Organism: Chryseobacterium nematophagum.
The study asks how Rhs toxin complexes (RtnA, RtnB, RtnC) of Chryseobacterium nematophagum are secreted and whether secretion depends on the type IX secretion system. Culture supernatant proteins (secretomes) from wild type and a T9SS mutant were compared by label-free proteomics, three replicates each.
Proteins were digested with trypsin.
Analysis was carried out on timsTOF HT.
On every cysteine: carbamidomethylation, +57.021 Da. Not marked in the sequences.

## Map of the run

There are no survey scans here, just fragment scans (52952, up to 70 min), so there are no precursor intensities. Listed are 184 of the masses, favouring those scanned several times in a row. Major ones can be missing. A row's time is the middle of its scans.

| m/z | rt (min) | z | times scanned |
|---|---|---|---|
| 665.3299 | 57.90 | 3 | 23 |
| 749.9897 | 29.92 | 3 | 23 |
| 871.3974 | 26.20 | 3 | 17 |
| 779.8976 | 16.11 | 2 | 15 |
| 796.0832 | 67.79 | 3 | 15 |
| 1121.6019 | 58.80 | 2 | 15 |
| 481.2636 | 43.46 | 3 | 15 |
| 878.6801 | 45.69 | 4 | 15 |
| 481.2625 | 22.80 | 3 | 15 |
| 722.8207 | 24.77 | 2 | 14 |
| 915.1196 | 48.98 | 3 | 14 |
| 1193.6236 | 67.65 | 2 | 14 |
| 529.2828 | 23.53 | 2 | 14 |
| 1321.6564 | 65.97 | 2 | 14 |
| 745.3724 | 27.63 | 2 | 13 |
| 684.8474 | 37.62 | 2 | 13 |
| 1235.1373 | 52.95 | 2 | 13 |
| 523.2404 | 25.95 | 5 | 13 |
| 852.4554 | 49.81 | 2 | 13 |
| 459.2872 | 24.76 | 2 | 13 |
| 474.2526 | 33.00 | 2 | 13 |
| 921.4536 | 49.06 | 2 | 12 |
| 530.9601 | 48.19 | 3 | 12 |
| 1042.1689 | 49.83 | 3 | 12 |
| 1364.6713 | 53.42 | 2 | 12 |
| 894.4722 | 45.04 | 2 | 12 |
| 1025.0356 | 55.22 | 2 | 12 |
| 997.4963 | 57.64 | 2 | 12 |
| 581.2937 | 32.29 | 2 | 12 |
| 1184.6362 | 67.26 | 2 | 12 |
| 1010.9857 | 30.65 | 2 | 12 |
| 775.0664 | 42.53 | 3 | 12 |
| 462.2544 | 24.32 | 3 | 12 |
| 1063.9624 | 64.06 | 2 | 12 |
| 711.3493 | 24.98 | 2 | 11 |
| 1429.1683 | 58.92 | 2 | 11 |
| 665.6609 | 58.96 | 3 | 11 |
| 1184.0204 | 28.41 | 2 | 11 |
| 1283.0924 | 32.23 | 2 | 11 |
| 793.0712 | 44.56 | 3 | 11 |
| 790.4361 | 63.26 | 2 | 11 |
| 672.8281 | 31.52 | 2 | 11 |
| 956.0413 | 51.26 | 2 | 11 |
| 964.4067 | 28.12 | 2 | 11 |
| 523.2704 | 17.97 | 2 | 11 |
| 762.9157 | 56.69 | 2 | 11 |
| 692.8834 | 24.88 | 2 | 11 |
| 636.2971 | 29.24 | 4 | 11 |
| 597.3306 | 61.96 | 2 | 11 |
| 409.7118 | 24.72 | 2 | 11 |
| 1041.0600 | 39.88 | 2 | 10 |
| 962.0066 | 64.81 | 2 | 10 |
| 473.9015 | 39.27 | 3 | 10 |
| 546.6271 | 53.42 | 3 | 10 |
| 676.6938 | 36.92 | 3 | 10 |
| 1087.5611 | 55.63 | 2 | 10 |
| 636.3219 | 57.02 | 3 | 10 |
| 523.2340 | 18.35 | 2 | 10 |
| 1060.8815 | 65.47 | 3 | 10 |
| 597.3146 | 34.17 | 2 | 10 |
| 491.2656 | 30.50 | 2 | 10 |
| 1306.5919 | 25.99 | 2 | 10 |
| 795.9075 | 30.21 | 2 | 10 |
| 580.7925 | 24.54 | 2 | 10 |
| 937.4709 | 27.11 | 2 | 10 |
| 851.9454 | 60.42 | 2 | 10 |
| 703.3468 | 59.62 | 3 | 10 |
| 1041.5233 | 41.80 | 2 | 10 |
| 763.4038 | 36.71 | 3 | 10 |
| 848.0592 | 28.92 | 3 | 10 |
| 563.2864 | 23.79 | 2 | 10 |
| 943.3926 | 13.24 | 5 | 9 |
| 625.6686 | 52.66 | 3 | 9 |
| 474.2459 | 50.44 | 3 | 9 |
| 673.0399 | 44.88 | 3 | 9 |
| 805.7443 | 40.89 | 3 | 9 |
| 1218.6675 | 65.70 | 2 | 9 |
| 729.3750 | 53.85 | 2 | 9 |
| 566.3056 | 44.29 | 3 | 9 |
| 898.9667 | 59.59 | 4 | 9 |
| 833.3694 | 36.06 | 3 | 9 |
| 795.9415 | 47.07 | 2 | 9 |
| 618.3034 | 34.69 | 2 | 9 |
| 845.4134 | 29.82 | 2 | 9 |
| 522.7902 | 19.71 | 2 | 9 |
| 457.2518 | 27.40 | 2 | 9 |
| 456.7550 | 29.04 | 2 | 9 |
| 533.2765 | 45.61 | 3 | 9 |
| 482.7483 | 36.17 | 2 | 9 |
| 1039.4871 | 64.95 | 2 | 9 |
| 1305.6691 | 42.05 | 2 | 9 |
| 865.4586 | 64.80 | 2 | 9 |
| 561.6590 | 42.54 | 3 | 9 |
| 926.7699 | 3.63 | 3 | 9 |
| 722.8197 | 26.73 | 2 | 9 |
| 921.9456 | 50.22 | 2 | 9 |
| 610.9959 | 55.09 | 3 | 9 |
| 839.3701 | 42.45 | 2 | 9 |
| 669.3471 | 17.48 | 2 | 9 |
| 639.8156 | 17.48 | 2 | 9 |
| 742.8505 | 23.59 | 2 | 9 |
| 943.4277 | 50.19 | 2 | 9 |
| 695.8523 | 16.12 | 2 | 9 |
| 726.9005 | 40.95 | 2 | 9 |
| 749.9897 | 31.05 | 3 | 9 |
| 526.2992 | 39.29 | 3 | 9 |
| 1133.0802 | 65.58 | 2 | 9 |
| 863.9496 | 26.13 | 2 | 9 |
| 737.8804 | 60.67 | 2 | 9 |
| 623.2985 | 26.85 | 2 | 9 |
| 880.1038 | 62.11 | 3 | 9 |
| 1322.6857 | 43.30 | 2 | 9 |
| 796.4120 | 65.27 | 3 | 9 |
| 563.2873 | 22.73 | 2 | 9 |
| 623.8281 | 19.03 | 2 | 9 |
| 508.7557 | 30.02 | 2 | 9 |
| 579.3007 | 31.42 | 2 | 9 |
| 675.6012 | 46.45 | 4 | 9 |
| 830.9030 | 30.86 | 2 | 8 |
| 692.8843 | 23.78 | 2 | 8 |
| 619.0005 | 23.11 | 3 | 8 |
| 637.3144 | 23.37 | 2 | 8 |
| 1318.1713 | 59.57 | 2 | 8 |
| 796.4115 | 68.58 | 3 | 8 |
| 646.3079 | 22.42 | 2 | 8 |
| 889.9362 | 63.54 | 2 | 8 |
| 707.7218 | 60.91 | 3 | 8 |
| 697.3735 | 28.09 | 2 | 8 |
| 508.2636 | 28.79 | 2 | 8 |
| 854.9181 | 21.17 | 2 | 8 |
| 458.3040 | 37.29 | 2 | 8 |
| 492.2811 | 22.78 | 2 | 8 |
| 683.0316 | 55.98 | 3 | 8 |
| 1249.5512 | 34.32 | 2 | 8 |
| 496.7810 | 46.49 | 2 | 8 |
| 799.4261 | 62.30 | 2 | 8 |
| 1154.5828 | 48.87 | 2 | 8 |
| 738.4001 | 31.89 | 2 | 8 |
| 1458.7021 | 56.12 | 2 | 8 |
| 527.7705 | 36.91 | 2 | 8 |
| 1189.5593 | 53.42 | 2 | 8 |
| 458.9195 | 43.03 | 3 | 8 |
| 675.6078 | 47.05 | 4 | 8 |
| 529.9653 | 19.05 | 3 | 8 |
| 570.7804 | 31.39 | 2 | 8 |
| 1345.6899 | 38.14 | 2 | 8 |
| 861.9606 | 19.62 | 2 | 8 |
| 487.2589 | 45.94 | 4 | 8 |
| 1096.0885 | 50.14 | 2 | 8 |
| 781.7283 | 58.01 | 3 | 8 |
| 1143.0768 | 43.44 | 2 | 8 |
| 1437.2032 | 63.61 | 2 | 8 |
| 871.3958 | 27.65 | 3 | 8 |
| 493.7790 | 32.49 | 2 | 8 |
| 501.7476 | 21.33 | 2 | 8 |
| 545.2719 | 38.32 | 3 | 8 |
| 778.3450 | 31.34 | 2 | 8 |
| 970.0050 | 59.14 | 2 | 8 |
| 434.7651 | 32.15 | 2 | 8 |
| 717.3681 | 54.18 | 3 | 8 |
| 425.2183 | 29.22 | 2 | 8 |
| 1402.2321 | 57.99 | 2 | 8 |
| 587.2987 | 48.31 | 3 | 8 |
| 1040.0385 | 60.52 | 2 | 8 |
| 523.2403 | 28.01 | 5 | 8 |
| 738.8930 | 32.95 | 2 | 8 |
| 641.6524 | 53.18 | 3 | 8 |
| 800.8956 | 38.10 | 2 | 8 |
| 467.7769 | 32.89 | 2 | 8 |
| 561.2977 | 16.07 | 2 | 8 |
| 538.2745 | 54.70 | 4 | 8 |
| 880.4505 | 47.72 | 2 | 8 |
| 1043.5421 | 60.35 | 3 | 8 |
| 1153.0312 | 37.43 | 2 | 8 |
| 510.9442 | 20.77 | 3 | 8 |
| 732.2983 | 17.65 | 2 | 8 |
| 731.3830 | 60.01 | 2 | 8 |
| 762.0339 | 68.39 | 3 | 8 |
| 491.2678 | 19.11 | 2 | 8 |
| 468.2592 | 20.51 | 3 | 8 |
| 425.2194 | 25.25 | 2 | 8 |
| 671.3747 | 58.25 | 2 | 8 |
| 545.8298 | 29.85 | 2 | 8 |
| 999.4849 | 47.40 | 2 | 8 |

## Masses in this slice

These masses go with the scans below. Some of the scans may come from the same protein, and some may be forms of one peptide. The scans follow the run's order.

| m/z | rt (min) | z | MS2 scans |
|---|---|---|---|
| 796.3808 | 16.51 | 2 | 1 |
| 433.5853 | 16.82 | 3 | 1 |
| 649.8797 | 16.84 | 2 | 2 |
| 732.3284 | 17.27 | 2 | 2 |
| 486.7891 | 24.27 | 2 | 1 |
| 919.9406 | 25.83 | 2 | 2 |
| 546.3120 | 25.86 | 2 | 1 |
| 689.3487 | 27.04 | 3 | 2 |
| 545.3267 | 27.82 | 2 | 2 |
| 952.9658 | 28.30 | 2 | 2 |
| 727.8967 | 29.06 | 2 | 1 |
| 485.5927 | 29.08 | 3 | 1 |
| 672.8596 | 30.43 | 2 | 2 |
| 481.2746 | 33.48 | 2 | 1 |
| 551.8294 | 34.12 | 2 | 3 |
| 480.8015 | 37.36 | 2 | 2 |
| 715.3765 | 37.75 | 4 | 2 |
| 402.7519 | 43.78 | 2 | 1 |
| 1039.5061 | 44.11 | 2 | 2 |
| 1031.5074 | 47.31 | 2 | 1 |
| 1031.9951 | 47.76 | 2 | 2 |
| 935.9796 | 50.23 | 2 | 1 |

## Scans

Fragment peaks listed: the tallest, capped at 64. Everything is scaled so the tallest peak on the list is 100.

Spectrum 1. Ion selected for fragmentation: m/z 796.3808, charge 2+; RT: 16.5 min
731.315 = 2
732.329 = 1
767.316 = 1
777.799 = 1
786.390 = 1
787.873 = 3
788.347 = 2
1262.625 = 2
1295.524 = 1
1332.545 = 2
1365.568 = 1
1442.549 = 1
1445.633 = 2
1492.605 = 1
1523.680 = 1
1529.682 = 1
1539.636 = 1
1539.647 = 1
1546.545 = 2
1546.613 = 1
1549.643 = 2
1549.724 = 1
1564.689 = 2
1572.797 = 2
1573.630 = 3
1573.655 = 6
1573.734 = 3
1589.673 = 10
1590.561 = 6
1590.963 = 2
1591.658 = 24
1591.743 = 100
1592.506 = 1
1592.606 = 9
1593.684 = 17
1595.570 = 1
Peak identities: [(732.329, "y14 2+"), (1332.545, "b13"), (1445.633, "b14"), (787.873, "precursor-NH3 2+"), (1591.743, "precursor")]
Assignment: KVGEDGGKEDDSDIK (confidence 60%)
Protein: Outer membrane protein assembly factor BamA (bamA, A0A3M7LES7), if the peptide is right

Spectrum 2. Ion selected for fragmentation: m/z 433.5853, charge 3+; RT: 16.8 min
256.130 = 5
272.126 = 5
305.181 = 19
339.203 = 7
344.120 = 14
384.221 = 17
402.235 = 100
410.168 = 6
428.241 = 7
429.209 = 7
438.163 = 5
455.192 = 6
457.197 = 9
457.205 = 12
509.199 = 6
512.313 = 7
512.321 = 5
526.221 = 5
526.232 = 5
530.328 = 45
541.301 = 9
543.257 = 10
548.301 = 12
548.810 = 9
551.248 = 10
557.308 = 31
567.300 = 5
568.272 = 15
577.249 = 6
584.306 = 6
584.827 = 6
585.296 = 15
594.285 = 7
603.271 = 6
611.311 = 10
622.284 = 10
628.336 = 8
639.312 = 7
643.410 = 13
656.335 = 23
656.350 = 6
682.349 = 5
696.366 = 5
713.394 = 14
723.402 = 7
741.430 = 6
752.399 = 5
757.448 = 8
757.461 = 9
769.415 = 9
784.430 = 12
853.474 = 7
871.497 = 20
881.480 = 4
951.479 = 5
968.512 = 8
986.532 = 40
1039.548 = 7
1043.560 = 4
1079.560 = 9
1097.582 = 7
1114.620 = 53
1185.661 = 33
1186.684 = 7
Peak identities: [(305.181, "y3"), (402.235, "y4"), (530.328, "y5"), (643.410, "y6"), (757.461, "y7"), (871.497, "y8"), (986.532, "y9"), (1114.620, "y10"), (1185.661, "y11"), (656.335, "b6"), (769.415, "b7"), (384.221, "y4-H2O"), (512.321, "y5-H2O"), (853.474, "y8-H2O"), (968.512, "y9-H2O"), (1097.582, "y10-NH3"), (548.810, "y10-H2O 2+"), (584.827, "y11-NH3 2+"), (639.312, "b6-NH3"), (752.399, "b7-NH3"), (628.336, "a6"), (256.130, "internal PGT"), (344.120, "internal DNN"), (429.209, "internal AKDN"), (457.205, "internal DNNL")]
Assignment: LAKDNNLKPGTK (confidence 99%)
Protein: Outer membrane protein assembly factor BamA (bamA, A0A3M7LES7)

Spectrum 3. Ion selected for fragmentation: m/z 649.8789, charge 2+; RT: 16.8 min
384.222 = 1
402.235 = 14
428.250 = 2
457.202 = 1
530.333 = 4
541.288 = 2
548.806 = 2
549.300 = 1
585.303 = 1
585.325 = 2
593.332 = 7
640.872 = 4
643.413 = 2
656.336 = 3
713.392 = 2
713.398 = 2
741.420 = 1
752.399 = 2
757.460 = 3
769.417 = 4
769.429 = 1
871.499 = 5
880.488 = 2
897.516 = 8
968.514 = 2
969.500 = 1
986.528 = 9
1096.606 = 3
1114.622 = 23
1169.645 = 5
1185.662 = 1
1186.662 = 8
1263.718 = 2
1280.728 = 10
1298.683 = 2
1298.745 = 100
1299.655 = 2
Same neutral mass as scan 2, in a different charge state and at about the same time. Recurring here: that scan's y4, y5, y6, y7, y8, y9, y10 and y11.
Peak identities: [(402.235, "y4"), (530.333, "y5"), (643.413, "y6"), (757.460, "y7"), (871.499, "y8"), (986.528, "y9"), (1114.622, "y10"), (1185.662, "y11"), (593.332, "y11 2+"), (428.250, "b4"), (656.336, "b6"), (769.417, "b7"), (897.516, "b8"), (384.222, "y4-H2O"), (968.514, "y9-H2O"), (969.500, "y9-NH3"), (1096.606, "y10-H2O"), (548.806, "y10-H2O 2+"), (549.300, "y10-NH3 2+"), (752.399, "b7-NH3"), (880.488, "b8-NH3"), (640.872, "precursor-H2O 2+"), (1298.745, "precursor"), (457.202, "internal DNNL")]
Assignment: LAKDNNLKPGTK (confidence 99%)
Protein: Outer membrane protein assembly factor BamA (bamA, A0A3M7LES7)

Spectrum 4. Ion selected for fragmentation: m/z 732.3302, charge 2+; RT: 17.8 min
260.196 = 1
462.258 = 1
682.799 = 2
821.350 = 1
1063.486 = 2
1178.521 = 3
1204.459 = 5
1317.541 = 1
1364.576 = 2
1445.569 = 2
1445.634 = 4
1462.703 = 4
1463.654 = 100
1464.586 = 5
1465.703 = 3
Peak identities: [(260.196, "y2"), (462.258, "y4"), (821.350, "y7"), (1063.486, "y10"), (1178.521, "y11"), (1364.576, "y13"), (682.799, "y13 2+"), (1204.459, "b12"), (1317.541, "b13"), (1463.654, "precursor")]
Assignment: VGEDGGKEDDSDIK (confidence 90%)
Protein: Outer membrane protein assembly factor BamA (bamA, A0A3M7LES7)

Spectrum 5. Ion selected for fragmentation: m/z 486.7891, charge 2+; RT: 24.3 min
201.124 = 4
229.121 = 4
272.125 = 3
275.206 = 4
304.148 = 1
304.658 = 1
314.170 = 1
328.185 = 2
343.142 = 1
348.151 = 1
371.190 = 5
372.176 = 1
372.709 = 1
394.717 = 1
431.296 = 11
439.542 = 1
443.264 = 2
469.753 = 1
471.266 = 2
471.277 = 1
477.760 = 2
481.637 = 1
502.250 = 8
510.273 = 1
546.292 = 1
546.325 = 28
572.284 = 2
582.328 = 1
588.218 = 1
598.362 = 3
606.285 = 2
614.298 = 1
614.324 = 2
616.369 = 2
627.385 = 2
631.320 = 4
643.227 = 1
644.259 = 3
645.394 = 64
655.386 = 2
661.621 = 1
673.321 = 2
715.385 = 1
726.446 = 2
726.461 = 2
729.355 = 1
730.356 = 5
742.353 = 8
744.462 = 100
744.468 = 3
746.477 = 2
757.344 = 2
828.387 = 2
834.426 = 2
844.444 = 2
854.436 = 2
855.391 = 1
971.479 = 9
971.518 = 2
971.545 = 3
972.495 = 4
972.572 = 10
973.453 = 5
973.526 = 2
Peak identities: [(275.206, "y2"), (431.296, "y4"), (546.325, "y5"), (645.394, "y6"), (744.462, "y7"), (229.121, "b2"), (328.185, "b3"), (627.385, "y6-H2O"), (726.446, "y7-H2O"), (201.124, "a2"), (972.572, "precursor"), (272.125, "internal VDG"), (314.170, "internal VVD"), (371.190, "internal VVDG")]
Assignment: DIVVDGVKK (confidence 99%)
Protein: Outer membrane protein assembly factor BamA (bamA, A0A3M7LES7)

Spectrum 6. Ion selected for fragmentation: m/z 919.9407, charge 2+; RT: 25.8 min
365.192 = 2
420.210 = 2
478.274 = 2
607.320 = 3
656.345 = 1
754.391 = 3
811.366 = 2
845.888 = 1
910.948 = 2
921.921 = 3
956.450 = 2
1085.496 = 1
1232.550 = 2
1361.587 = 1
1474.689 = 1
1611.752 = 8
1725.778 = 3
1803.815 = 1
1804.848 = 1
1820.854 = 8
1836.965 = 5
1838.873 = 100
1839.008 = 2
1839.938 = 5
Peak identities: [(420.210, "y4"), (656.345, "y6"), (956.450, "y9"), (1085.496, "y10"), (1232.550, "y11"), (1361.587, "y12"), (1474.689, "y13"), (1611.752, "y14"), (1725.778, "y15"), (365.192, "b3"), (478.274, "b4"), (607.320, "b5"), (754.391, "b6"), (811.366, "b14 2+"), (910.948, "precursor-H2O 2+"), (1838.873, "precursor")]
Assignment: INHIEFEGNEHVSDAK (confidence 99%)
Protein: Outer membrane protein assembly factor BamA (bamA, A0A3M7LES7)

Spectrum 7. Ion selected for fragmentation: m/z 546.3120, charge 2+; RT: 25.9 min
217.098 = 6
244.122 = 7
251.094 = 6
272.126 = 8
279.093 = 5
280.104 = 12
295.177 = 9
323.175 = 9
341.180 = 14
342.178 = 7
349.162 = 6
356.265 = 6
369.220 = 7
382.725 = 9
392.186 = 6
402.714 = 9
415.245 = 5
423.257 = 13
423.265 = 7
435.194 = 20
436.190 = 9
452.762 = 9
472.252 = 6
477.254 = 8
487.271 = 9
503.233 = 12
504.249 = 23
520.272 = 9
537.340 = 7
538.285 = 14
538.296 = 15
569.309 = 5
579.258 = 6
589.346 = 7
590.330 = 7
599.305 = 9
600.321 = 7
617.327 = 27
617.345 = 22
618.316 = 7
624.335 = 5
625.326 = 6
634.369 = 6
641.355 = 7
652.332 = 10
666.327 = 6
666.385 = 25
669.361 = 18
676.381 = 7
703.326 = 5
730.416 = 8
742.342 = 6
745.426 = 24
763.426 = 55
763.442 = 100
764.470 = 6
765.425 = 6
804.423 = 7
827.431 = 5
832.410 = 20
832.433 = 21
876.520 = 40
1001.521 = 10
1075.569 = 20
Peak identities: [(423.257, "y3"), (538.285, "y4"), (666.385, "y5"), (763.442, "y6"), (876.520, "y7"), (669.361, "b6"), (832.410, "b7"), (520.272, "y4-H2O"), (745.426, "y6-H2O"), (487.271, "y8-NH3 2+"), (652.332, "b6-NH3"), (804.423, "a7"), (341.180, "internal PKD"), (504.249, "internal PKDY"), (617.327, "internal PKDYI")]
Assignment: TNIPKDYIK (confidence 99%)
Protein: Outer membrane protein assembly factor BamA (bamA, A0A3M7LES7)

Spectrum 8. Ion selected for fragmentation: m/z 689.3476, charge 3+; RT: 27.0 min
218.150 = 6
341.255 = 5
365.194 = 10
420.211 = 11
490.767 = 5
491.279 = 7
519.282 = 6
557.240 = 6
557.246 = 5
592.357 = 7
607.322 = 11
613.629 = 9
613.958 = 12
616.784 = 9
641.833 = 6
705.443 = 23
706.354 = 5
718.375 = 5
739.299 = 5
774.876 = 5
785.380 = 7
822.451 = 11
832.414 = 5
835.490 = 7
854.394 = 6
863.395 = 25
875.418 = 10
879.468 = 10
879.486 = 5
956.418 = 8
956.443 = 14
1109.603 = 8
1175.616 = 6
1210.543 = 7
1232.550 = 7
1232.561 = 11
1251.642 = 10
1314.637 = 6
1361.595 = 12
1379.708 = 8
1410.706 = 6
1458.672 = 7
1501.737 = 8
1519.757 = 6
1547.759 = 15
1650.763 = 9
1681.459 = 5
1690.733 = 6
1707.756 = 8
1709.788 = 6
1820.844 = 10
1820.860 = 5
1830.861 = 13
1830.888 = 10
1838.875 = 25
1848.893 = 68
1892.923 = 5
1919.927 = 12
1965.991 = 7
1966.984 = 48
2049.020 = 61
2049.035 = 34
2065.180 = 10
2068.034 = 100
Compared with scan 6, the neutral mass is about 227.15 Da heavier. The peaks in common include scan 6's y4, y9, y11 and y12. Moved by the same mass: that scan's b3 to 592.357 (b5 here), b4 to 705.443 (b6 here), y14 to 1838.875 (y16 here).
Peak identities: [(218.150, "y2"), (420.211, "y4"), (519.282, "y5"), (785.380, "y7"), (956.443, "y9"), (1232.550, "y11"), (616.784, "y11 2+"), (1361.595, "y12"), (863.395, "y15 2+"), (1838.875, "y16"), (613.629, "y16 3+"), (1966.984, "y17"), (341.255, "b3"), (592.357, "b5"), (705.443, "b6"), (491.279, "b8 2+"), (1410.706, "b12"), (1547.759, "b13"), (1848.893, "b16"), (1919.927, "b17"), (1707.756, "y15-H2O"), (854.394, "y15-H2O 2+"), (1820.860, "y16-H2O"), (1830.888, "b16-H2O"), (365.194, "internal INH"), (613.958, "y16 3+ isotope")]
Assignment: VKINHIEFEGNEHVSDAK (confidence 99%)
Protein: Outer membrane protein assembly factor BamA (bamA, A0A3M7LES7)

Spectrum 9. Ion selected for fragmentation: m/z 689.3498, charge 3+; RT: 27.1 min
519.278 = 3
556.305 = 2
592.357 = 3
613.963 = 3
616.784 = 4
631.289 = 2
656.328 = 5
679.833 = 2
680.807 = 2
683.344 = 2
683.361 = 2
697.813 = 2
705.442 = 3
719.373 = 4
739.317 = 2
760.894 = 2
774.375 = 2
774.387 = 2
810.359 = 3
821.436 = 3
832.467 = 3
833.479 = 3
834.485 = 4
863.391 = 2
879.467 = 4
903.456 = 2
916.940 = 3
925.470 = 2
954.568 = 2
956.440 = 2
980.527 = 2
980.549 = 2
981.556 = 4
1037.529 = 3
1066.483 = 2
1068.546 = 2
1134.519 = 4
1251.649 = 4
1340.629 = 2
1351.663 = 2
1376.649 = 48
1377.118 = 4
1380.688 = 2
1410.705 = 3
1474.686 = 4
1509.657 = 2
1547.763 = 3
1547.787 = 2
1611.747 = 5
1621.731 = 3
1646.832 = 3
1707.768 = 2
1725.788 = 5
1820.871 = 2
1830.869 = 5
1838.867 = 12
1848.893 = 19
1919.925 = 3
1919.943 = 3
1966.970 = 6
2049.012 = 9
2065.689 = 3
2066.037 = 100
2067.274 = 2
Same precursor as scan 8 and at about the same time. The peaks in common include scan 8's b16, b17, y5, y9, y11 2+, y15 2+, y16 and y17.
Peak identities: [(519.278, "y5"), (956.440, "y9"), (616.784, "y11 2+"), (1474.686, "y13"), (1611.747, "y14"), (1725.788, "y15"), (863.391, "y15 2+"), (1838.867, "y16"), (1966.970, "y17"), (656.328, "y17 3+"), (592.357, "b5"), (705.442, "b6"), (834.485, "b7"), (981.556, "b8"), (1410.705, "b12"), (1547.763, "b13"), (774.387, "b13 2+"), (1646.832, "b14"), (1848.893, "b16"), (1919.925, "b17"), (1707.768, "y15-H2O"), (1820.871, "y16-H2O"), (1830.869, "b16-H2O"), (683.344, "precursor-H2O 3+"), (2066.037, "precursor")]
Assignment: VKINHIEFEGNEHVSDAK (confidence 99%)
Protein: Outer membrane protein assembly factor BamA (bamA, A0A3M7LES7)

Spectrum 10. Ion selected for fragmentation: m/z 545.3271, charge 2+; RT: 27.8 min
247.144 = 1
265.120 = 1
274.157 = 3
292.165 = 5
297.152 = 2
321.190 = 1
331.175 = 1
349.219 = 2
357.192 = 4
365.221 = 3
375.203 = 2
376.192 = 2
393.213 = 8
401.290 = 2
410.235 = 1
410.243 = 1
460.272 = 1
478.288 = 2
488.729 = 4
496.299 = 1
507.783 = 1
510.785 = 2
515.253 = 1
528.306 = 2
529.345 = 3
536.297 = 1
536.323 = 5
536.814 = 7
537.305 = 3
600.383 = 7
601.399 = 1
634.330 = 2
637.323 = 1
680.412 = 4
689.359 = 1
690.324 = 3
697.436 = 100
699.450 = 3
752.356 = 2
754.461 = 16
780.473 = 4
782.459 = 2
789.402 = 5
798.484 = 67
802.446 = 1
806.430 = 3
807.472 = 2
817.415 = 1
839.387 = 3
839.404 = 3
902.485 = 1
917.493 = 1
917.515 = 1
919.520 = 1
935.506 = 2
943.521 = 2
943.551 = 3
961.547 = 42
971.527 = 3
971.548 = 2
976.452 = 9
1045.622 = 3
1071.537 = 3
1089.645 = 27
Peak identities: [(401.290, "y3"), (529.345, "y4"), (600.383, "y5"), (697.436, "y6"), (349.219, "y6 2+"), (798.484, "y7"), (961.547, "y8"), (292.165, "b2"), (393.213, "b3"), (689.359, "b6"), (802.446, "b7"), (680.412, "y6-NH3"), (780.473, "y7-H2O"), (274.157, "b2-H2O"), (375.203, "b3-H2O"), (365.221, "a3"), (536.323, "precursor-H2O 2+"), (536.814, "precursor-NH3 2+"), (1089.645, "precursor"), (265.120, "internal YT"), (410.243, "internal PAQI")]
Assignment: KYTPAQILR (confidence 99%)
Protein: Outer membrane protein assembly factor BamA (bamA, A0A3M7LES7)

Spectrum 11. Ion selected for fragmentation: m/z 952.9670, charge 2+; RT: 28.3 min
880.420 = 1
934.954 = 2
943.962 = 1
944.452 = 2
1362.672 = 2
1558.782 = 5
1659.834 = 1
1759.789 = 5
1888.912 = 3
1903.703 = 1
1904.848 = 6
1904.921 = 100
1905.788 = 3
Peak identities: [(1362.672, "y12"), (1558.782, "y14"), (1659.834, "y15"), (943.962, "precursor-H2O 2+"), (944.452, "precursor-NH3 2+"), (1904.921, "precursor")]
Assignment: MNTPVHTENQAGTYTLK (confidence 60%)
Protein: Outer membrane protein assembly factor BamA (bamA, A0A3M7LES7), if the peptide is right

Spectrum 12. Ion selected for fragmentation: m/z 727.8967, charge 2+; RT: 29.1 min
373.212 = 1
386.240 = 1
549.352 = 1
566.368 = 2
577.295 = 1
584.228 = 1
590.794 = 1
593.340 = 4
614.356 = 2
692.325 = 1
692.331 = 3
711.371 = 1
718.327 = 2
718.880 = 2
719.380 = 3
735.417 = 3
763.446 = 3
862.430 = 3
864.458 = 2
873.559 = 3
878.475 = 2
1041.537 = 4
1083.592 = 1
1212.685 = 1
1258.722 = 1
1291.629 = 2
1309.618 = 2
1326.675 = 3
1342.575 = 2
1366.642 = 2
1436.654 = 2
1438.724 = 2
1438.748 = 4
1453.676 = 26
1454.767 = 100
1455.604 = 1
Peak identities: [(593.340, "y5"), (763.446, "y7"), (878.475, "y8"), (1041.537, "y9"), (1326.675, "y12"), (577.295, "b5"), (692.325, "b6"), (862.430, "b8"), (1291.629, "b12-NH3"), (718.880, "precursor-H2O 2+"), (719.380, "precursor-NH3 2+"), (1454.767, "precursor")]
Assignment: KGDIYDAVGFNKK (confidence 90%)
Protein: Outer membrane protein assembly factor BamA (bamA, A0A3M7LES7)

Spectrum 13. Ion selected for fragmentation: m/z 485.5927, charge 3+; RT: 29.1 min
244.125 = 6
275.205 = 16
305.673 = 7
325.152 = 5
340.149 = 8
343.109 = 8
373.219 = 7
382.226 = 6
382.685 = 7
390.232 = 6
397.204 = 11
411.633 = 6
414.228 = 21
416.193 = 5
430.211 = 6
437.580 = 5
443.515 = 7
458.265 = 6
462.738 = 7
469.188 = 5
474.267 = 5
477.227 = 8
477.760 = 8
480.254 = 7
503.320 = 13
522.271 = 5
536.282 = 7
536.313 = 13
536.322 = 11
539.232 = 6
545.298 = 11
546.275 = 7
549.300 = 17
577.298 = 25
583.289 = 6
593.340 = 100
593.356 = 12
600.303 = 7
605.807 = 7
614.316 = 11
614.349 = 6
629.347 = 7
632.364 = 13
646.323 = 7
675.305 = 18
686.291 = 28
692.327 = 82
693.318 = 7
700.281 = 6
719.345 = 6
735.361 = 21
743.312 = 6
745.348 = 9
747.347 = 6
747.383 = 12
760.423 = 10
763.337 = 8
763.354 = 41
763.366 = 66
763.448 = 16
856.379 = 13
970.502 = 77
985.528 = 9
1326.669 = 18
Same neutral mass as scan 12, at another charge and at about the same time. Shared peaks include that scan's b5, b6, y5, y7 and y12.
Peak identities: [(275.205, "y2"), (536.322, "y4"), (593.340, "y5"), (763.448, "y7"), (382.226, "y7 2+"), (1326.669, "y12"), (414.228, "b4"), (577.298, "b5"), (692.327, "b6"), (763.366, "b7"), (397.204, "b4-NH3"), (675.305, "b6-NH3"), (745.348, "b7-H2O"), (646.323, "b12-NH3 2+"), (549.300, "a5")]
Assignment: KGDIYDAVGFNKK (confidence 99%)
Protein: Outer membrane protein assembly factor BamA (bamA, A0A3M7LES7)

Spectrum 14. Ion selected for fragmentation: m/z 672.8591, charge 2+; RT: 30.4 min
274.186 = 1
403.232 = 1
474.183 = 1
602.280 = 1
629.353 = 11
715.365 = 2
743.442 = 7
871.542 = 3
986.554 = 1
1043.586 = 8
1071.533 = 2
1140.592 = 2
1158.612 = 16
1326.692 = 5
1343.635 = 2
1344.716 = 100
Peak identities: [(274.186, "y2"), (403.232, "y3"), (743.442, "y6"), (871.542, "y7"), (986.554, "y8"), (1043.586, "y9"), (1158.612, "y10"), (629.353, "y11 2+"), (474.183, "b5"), (602.280, "b6"), (715.365, "b7"), (1071.533, "b10"), (1140.592, "y10-H2O"), (1344.716, "precursor")]
Assignment: SVDGDKINLEVR (confidence 99%)
Protein: Outer membrane protein assembly factor BamA (bamA, A0A3M7LES7)

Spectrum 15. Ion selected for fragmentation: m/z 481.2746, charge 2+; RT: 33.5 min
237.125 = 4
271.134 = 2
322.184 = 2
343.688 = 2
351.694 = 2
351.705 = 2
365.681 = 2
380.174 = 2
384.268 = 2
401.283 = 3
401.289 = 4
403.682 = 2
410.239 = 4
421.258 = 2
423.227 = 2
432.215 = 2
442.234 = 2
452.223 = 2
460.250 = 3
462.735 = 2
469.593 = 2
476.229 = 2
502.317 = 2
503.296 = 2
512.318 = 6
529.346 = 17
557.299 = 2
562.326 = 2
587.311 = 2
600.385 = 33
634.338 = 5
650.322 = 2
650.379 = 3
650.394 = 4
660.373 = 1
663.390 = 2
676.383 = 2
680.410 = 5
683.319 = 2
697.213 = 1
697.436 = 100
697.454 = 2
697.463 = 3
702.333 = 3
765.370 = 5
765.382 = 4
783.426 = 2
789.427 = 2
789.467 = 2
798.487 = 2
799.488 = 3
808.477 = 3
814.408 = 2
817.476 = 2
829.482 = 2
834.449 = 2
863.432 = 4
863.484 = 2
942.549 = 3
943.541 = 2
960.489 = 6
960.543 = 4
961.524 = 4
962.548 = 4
Compared with scan 10, this peptide measures about 128.10 Da lighter. The peaks in common include scan 10's y3, y4, y5, y6 and y7.
Peak identities: [(401.289, "y3"), (529.346, "y4"), (600.385, "y5"), (697.436, "y6"), (798.487, "y7"), (512.318, "y4-NH3"), (680.410, "y6-NH3"), (237.125, "a2"), (410.239, "internal PAQI")]
Assignment: YTPAQILR (confidence 90%)
Protein: Outer membrane protein assembly factor BamA (bamA, A0A3M7LES7)

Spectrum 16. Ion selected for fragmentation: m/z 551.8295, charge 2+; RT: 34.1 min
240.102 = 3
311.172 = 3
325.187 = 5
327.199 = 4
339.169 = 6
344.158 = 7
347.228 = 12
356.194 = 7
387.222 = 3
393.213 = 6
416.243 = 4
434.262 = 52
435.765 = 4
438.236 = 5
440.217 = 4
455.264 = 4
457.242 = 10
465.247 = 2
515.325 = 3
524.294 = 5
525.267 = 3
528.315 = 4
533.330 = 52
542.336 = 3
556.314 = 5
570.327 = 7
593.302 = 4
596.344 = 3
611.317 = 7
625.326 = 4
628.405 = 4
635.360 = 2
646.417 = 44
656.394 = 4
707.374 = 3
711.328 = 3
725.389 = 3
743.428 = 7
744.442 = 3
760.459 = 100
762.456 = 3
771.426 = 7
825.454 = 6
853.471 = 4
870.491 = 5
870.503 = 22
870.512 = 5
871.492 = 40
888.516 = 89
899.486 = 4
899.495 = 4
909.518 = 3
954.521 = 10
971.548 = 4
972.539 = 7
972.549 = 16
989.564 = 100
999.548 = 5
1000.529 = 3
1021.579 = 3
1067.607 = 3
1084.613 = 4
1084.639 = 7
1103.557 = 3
Peak identities: [(347.228, "y3"), (434.262, "y4"), (533.330, "y5"), (646.417, "y6"), (760.459, "y7"), (888.516, "y8"), (989.564, "y9"), (457.242, "b4"), (570.327, "b5"), (515.325, "y5-H2O"), (628.405, "y6-H2O"), (743.428, "y7-NH3"), (870.503, "y8-H2O"), (871.492, "y8-NH3"), (971.548, "y9-H2O"), (972.539, "y9-NH3"), (325.187, "b3-H2O"), (440.217, "b4-NH3"), (825.454, "b8-H2O"), (344.158, "internal TQN"), (356.194, "internal QNL"), (387.222, "internal LVSS"), (455.264, "internal QNLV")]
Assignment: ITQNLVSSLK (confidence 99%)
Protein: Outer membrane protein assembly factor BamA (bamA, A0A3M7LES7)

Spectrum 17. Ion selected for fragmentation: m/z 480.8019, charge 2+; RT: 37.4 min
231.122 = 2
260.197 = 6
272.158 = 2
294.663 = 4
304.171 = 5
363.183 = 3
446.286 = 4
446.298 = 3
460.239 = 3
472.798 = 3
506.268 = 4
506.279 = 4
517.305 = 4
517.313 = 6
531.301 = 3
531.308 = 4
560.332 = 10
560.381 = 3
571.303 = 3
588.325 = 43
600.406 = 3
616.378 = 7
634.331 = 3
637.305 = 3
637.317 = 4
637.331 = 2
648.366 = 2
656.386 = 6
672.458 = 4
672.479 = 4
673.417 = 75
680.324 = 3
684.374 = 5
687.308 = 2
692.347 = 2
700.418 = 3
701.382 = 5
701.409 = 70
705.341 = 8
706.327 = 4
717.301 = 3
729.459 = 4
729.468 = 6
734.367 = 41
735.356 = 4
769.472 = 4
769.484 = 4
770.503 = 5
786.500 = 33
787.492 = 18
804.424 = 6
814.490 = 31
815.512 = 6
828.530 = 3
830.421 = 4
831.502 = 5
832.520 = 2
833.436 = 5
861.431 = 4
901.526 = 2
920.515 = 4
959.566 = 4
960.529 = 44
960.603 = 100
Peak identities: [(260.197, "y2"), (600.406, "y6"), (304.171, "b2"), (531.301, "b5"), (588.325, "b6"), (294.663, "b6 2+"), (701.409, "b7"), (814.490, "b8"), (571.303, "b6-NH3"), (684.374, "b7-NH3"), (560.332, "a6"), (673.417, "a7"), (786.500, "a8")]
Assignment: RFGIGGILK (confidence 99%)
Protein: Outer membrane protein assembly factor BamA (bamA, A0A3M7LES7)

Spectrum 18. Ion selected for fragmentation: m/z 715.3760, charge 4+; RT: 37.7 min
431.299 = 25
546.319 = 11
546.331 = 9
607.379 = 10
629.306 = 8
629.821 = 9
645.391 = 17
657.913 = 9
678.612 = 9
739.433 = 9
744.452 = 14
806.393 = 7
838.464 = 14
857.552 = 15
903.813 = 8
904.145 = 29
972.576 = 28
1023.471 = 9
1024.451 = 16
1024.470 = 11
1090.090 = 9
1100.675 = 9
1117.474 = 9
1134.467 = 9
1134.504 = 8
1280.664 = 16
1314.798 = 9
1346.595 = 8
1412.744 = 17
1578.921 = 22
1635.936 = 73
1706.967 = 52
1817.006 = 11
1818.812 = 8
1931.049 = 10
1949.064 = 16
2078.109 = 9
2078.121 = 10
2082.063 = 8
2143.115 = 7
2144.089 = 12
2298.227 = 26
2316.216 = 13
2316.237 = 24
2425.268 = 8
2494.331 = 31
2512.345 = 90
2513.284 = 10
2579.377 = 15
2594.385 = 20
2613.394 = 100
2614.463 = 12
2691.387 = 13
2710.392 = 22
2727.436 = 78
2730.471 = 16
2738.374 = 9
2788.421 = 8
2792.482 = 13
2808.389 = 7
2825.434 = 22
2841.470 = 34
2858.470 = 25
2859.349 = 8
Relative to scan 5, the neutral mass is about 1885.91 Da heavier. Shared peaks include scan 5's y4, y5, y6 and y7.
Peak identities: [(431.299, "y4"), (546.319, "y5"), (645.391, "y6"), (744.452, "y7"), (857.552, "y8"), (972.576, "y9"), (1100.675, "y10"), (607.379, "y11 2+"), (1314.798, "y12"), (657.913, "y12 2+"), (739.433, "y13 2+"), (1578.921, "y14"), (1635.936, "y15"), (1706.967, "y16"), (1949.064, "y18"), (2078.109, "y19"), (1090.090, "y20 2+"), (2316.216, "y21"), (2512.345, "y23"), (2613.394, "y24"), (2727.436, "y25"), (1024.451, "b9"), (1817.006, "y17-H2O"), (1931.049, "y18-H2O"), (2298.227, "y21-H2O"), (2494.331, "y23-H2O"), (2710.392, "y25-NH3"), (1134.504, "b10-H2O"), (2858.470, "precursor")]
Assignment: MNTPVHTENQAGTYTLKDIVVDGVKK (confidence 99%)
Protein: Outer membrane protein assembly factor BamA (bamA, A0A3M7LES7)

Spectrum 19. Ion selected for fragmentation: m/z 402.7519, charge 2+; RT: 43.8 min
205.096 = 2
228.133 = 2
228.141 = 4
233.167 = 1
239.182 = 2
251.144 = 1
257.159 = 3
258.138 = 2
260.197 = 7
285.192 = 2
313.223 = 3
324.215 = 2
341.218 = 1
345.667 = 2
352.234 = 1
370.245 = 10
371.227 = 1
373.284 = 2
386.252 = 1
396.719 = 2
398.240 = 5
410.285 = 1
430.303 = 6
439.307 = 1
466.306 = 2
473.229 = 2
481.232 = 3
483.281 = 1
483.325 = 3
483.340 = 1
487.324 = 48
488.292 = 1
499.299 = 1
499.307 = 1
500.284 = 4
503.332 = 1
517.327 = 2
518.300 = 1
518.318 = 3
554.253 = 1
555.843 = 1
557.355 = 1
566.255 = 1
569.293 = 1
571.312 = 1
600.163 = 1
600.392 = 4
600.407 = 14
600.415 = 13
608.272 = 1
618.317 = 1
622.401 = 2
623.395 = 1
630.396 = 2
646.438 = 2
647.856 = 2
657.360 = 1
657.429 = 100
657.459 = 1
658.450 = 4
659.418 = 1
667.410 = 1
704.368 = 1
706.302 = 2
Peak identities: [(260.197, "y2"), (373.284, "y3"), (430.303, "y4"), (487.324, "y5"), (600.407, "y6"), (657.429, "y7"), (205.096, "b2"), (228.133, "internal GIG"), (341.218, "internal IGGI")]
Assignment: FGIGGILK (confidence 99%)
Protein: Outer membrane protein assembly factor BamA (bamA, A0A3M7LES7)

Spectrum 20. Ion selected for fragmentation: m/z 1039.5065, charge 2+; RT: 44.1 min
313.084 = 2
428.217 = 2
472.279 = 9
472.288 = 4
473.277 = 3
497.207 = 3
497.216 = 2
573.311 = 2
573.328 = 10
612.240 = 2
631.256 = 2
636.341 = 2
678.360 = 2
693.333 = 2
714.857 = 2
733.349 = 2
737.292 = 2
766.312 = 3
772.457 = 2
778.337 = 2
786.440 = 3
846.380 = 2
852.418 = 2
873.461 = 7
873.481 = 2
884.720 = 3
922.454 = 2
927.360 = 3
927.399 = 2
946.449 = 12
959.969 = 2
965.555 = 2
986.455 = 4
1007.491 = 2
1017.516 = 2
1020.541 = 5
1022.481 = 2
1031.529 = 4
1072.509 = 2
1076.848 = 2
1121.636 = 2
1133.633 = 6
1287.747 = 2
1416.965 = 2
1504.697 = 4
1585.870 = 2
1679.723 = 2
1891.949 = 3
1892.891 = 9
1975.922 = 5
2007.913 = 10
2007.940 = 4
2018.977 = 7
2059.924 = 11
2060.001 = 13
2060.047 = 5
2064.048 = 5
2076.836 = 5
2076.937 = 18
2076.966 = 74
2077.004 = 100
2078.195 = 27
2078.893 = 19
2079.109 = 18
Peak identities: [(472.279, "y4"), (573.328, "y5"), (786.440, "y7"), (873.461, "y8"), (1020.541, "y9"), (1133.633, "y10"), (946.449, "y16 2+"), (497.207, "b4"), (927.360, "b8-H2O")]
Assignment: SVYM(ox)NNGYLFSNVTPVEK (confidence 90%)
Protein: Outer membrane protein assembly factor BamA (bamA, A0A3M7LES7)

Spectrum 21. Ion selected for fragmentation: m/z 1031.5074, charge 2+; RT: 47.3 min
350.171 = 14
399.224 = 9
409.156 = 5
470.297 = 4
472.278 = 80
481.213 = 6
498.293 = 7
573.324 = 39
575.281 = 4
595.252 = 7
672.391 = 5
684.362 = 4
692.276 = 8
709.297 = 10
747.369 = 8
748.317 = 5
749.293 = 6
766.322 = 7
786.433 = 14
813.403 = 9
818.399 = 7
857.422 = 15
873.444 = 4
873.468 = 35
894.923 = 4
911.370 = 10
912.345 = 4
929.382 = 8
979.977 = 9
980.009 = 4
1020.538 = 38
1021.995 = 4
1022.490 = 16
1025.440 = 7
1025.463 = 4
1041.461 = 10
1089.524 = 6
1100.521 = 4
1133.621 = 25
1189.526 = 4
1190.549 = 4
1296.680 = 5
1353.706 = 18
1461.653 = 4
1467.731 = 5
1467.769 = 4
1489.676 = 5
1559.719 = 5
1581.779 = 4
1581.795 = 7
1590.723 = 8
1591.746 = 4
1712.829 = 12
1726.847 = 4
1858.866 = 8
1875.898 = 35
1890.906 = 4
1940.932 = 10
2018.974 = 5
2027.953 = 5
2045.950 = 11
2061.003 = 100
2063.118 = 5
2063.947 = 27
Compared with scan 20, the neutral mass is about 16.00 Da lighter. Shared peaks include scan 20's y4, y5, y7, y8, y9 and y10. Shifted by that mass: that scan's b4 to 481.213.
Peak identities: [(472.278, "y4"), (573.324, "y5"), (672.391, "y6"), (786.433, "y7"), (873.468, "y8"), (1020.538, "y9"), (1133.621, "y10"), (1296.680, "y11"), (1353.706, "y12"), (1467.731, "y13"), (1581.795, "y14"), (1712.829, "y15"), (1875.898, "y16"), (350.171, "b3"), (481.213, "b4"), (595.252, "b5"), (709.297, "b6"), (766.322, "b7"), (929.382, "b8"), (1189.526, "b10"), (1489.676, "b13"), (1590.723, "b14"), (1858.866, "y16-NH3"), (692.276, "b6-NH3"), (748.317, "b7-H2O"), (749.293, "b7-NH3"), (911.370, "b8-H2O"), (912.345, "b8-NH3"), (1025.440, "b9-NH3"), (1022.490, "precursor-H2O 2+"), (409.156, "internal YMN")]
Assignment: SVYMNNGYLFSNVTPVEK (confidence 99%)
Protein: Outer membrane protein assembly factor BamA (bamA, A0A3M7LES7)

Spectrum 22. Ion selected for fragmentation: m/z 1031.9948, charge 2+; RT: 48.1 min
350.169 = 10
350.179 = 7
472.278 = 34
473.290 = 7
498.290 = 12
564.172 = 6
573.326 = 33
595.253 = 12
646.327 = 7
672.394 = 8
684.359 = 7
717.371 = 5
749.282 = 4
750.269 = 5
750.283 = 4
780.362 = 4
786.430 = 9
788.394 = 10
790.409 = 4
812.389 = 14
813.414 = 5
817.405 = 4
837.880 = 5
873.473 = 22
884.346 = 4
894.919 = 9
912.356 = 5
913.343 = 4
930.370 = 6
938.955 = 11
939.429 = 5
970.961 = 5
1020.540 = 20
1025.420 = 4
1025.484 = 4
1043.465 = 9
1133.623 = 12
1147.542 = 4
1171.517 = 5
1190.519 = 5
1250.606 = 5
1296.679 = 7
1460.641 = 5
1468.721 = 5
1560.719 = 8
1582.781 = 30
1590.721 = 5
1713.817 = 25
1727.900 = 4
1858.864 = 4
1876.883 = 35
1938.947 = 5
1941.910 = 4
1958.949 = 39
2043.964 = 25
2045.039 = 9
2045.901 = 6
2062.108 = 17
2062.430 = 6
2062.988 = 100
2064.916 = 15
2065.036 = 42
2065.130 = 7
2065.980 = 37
Compared with scan 21, this peptide measures about 0.97 Da heavier. Shared peaks include scan 21's y4, y5, y6, y7, y8, y9, y10 and y11. Shifted by that mass: that scan's b8 to 930.370, b10 to 1190.519, y13 to 1468.721, y14 to 1582.781, y15 to 1713.817.
Peak identities: [(472.278, "y4"), (573.326, "y5"), (672.394, "y6"), (786.430, "y7"), (873.473, "y8"), (1020.540, "y9"), (1133.623, "y10"), (1296.679, "y11"), (1468.721, "y13"), (1582.781, "y14"), (1713.817, "y15"), (1876.883, "y16"), (938.955, "y16 2+"), (350.169, "b3"), (595.253, "b5"), (930.370, "b8"), (1043.465, "b9"), (1190.519, "b10"), (1858.864, "y16-H2O"), (1958.949, "y17-NH3"), (750.283, "b7-NH3"), (912.356, "b8-H2O"), (913.343, "b8-NH3"), (2062.988, "precursor")]
Assignment: SVYMNN(deam)GYLFSNVTPVEK (confidence 95%)
Protein: Outer membrane protein assembly factor BamA (bamA, A0A3M7LES7)

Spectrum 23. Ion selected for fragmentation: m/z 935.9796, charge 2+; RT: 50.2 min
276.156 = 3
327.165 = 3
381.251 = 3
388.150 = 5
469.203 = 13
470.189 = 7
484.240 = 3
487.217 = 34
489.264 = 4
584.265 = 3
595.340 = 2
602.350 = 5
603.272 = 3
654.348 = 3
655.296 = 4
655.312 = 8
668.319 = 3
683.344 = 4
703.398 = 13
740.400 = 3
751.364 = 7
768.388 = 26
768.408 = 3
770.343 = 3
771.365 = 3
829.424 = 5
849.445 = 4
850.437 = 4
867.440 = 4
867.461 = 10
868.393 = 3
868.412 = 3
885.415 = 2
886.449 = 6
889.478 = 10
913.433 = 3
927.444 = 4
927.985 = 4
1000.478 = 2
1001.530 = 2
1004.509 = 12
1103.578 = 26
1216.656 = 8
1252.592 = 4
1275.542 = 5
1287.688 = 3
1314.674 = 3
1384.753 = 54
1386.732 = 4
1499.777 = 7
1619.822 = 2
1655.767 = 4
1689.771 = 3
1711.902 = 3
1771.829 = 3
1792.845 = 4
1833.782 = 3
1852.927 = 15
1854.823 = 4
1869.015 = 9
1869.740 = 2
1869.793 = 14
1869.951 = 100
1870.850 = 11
Peak identities: [(276.156, "y2"), (489.264, "y4"), (602.350, "y5"), (703.398, "y6"), (889.478, "y7"), (1004.509, "y8"), (1103.578, "y9"), (1216.656, "y10"), (1287.688, "y11"), (1384.753, "y12"), (1499.777, "y13"), (829.424, "y15 2+"), (886.449, "y16 2+"), (487.217, "b5"), (584.265, "b6"), (655.312, "b7"), (768.388, "b8"), (867.461, "b9"), (469.203, "b5-H2O"), (470.189, "b5-NH3"), (751.364, "b8-NH3"), (849.445, "b9-H2O"), (850.437, "b9-NH3"), (1252.592, "b12-NH3"), (740.400, "a8"), (381.251, "internal PALV"), (388.150, "internal NASD")]
Assignment: VNASDPALVDWTINVEK (confidence 99%)
Protein: Outer membrane protein assembly factor BamA (bamA, A0A3M7LES7)

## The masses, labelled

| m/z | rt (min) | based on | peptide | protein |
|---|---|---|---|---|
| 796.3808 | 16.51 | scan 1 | KVGEDGGKEDDSDIK (uncertain) | bamA, if the peptide is right |
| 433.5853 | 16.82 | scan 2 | LAKDNNLKPGTK | bamA |
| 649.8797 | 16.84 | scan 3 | LAKDNNLKPGTK | bamA |
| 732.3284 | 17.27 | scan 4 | VGEDGGKEDDSDIK | bamA |
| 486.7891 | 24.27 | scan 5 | DIVVDGVKK | bamA |
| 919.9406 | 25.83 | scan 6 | INHIEFEGNEHVSDAK | bamA |
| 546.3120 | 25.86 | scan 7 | TNIPKDYIK | bamA |
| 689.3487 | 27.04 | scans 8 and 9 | VKINHIEFEGNEHVSDAK | bamA |
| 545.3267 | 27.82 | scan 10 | KYTPAQILR | bamA |
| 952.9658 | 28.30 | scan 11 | MNTPVHTENQAGTYTLK (uncertain) | bamA, if the peptide is right |
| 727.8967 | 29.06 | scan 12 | KGDIYDAVGFNKK | bamA |
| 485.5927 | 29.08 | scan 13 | KGDIYDAVGFNKK | bamA |
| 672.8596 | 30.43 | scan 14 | SVDGDKINLEVR | bamA |
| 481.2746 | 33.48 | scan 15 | YTPAQILR | bamA |
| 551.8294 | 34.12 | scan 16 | ITQNLVSSLK | bamA |
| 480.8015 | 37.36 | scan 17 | RFGIGGILK | bamA |
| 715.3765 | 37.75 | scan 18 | MNTPVHTENQAGTYTLKDIVVDGVKK | bamA |
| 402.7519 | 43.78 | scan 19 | FGIGGILK | bamA |
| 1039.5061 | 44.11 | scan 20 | SVYM(ox)NNGYLFSNVTPVEK | bamA |
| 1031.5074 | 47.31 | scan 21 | SVYMNNGYLFSNVTPVEK | bamA |
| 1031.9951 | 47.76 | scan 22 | SVYMNN(deam)GYLFSNVTPVEK | bamA |
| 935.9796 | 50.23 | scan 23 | VNASDPALVDWTINVEK | bamA |

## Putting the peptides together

- Scans 2, 3, 4, 5, 6, 7, 8, 9, 10, 12, 13, 14, 15, 16, 17, 18, 19, 20, 21, 22 and 23: 16 peptides of Outer membrane protein assembly factor BamA (bamA, A0A3M7LES7). These scans cover residues 29-62, 137-167, 181-197, 201-218, 231-239 and 321-377 of its 846 residues. Scans 1 and 11 may belong here too.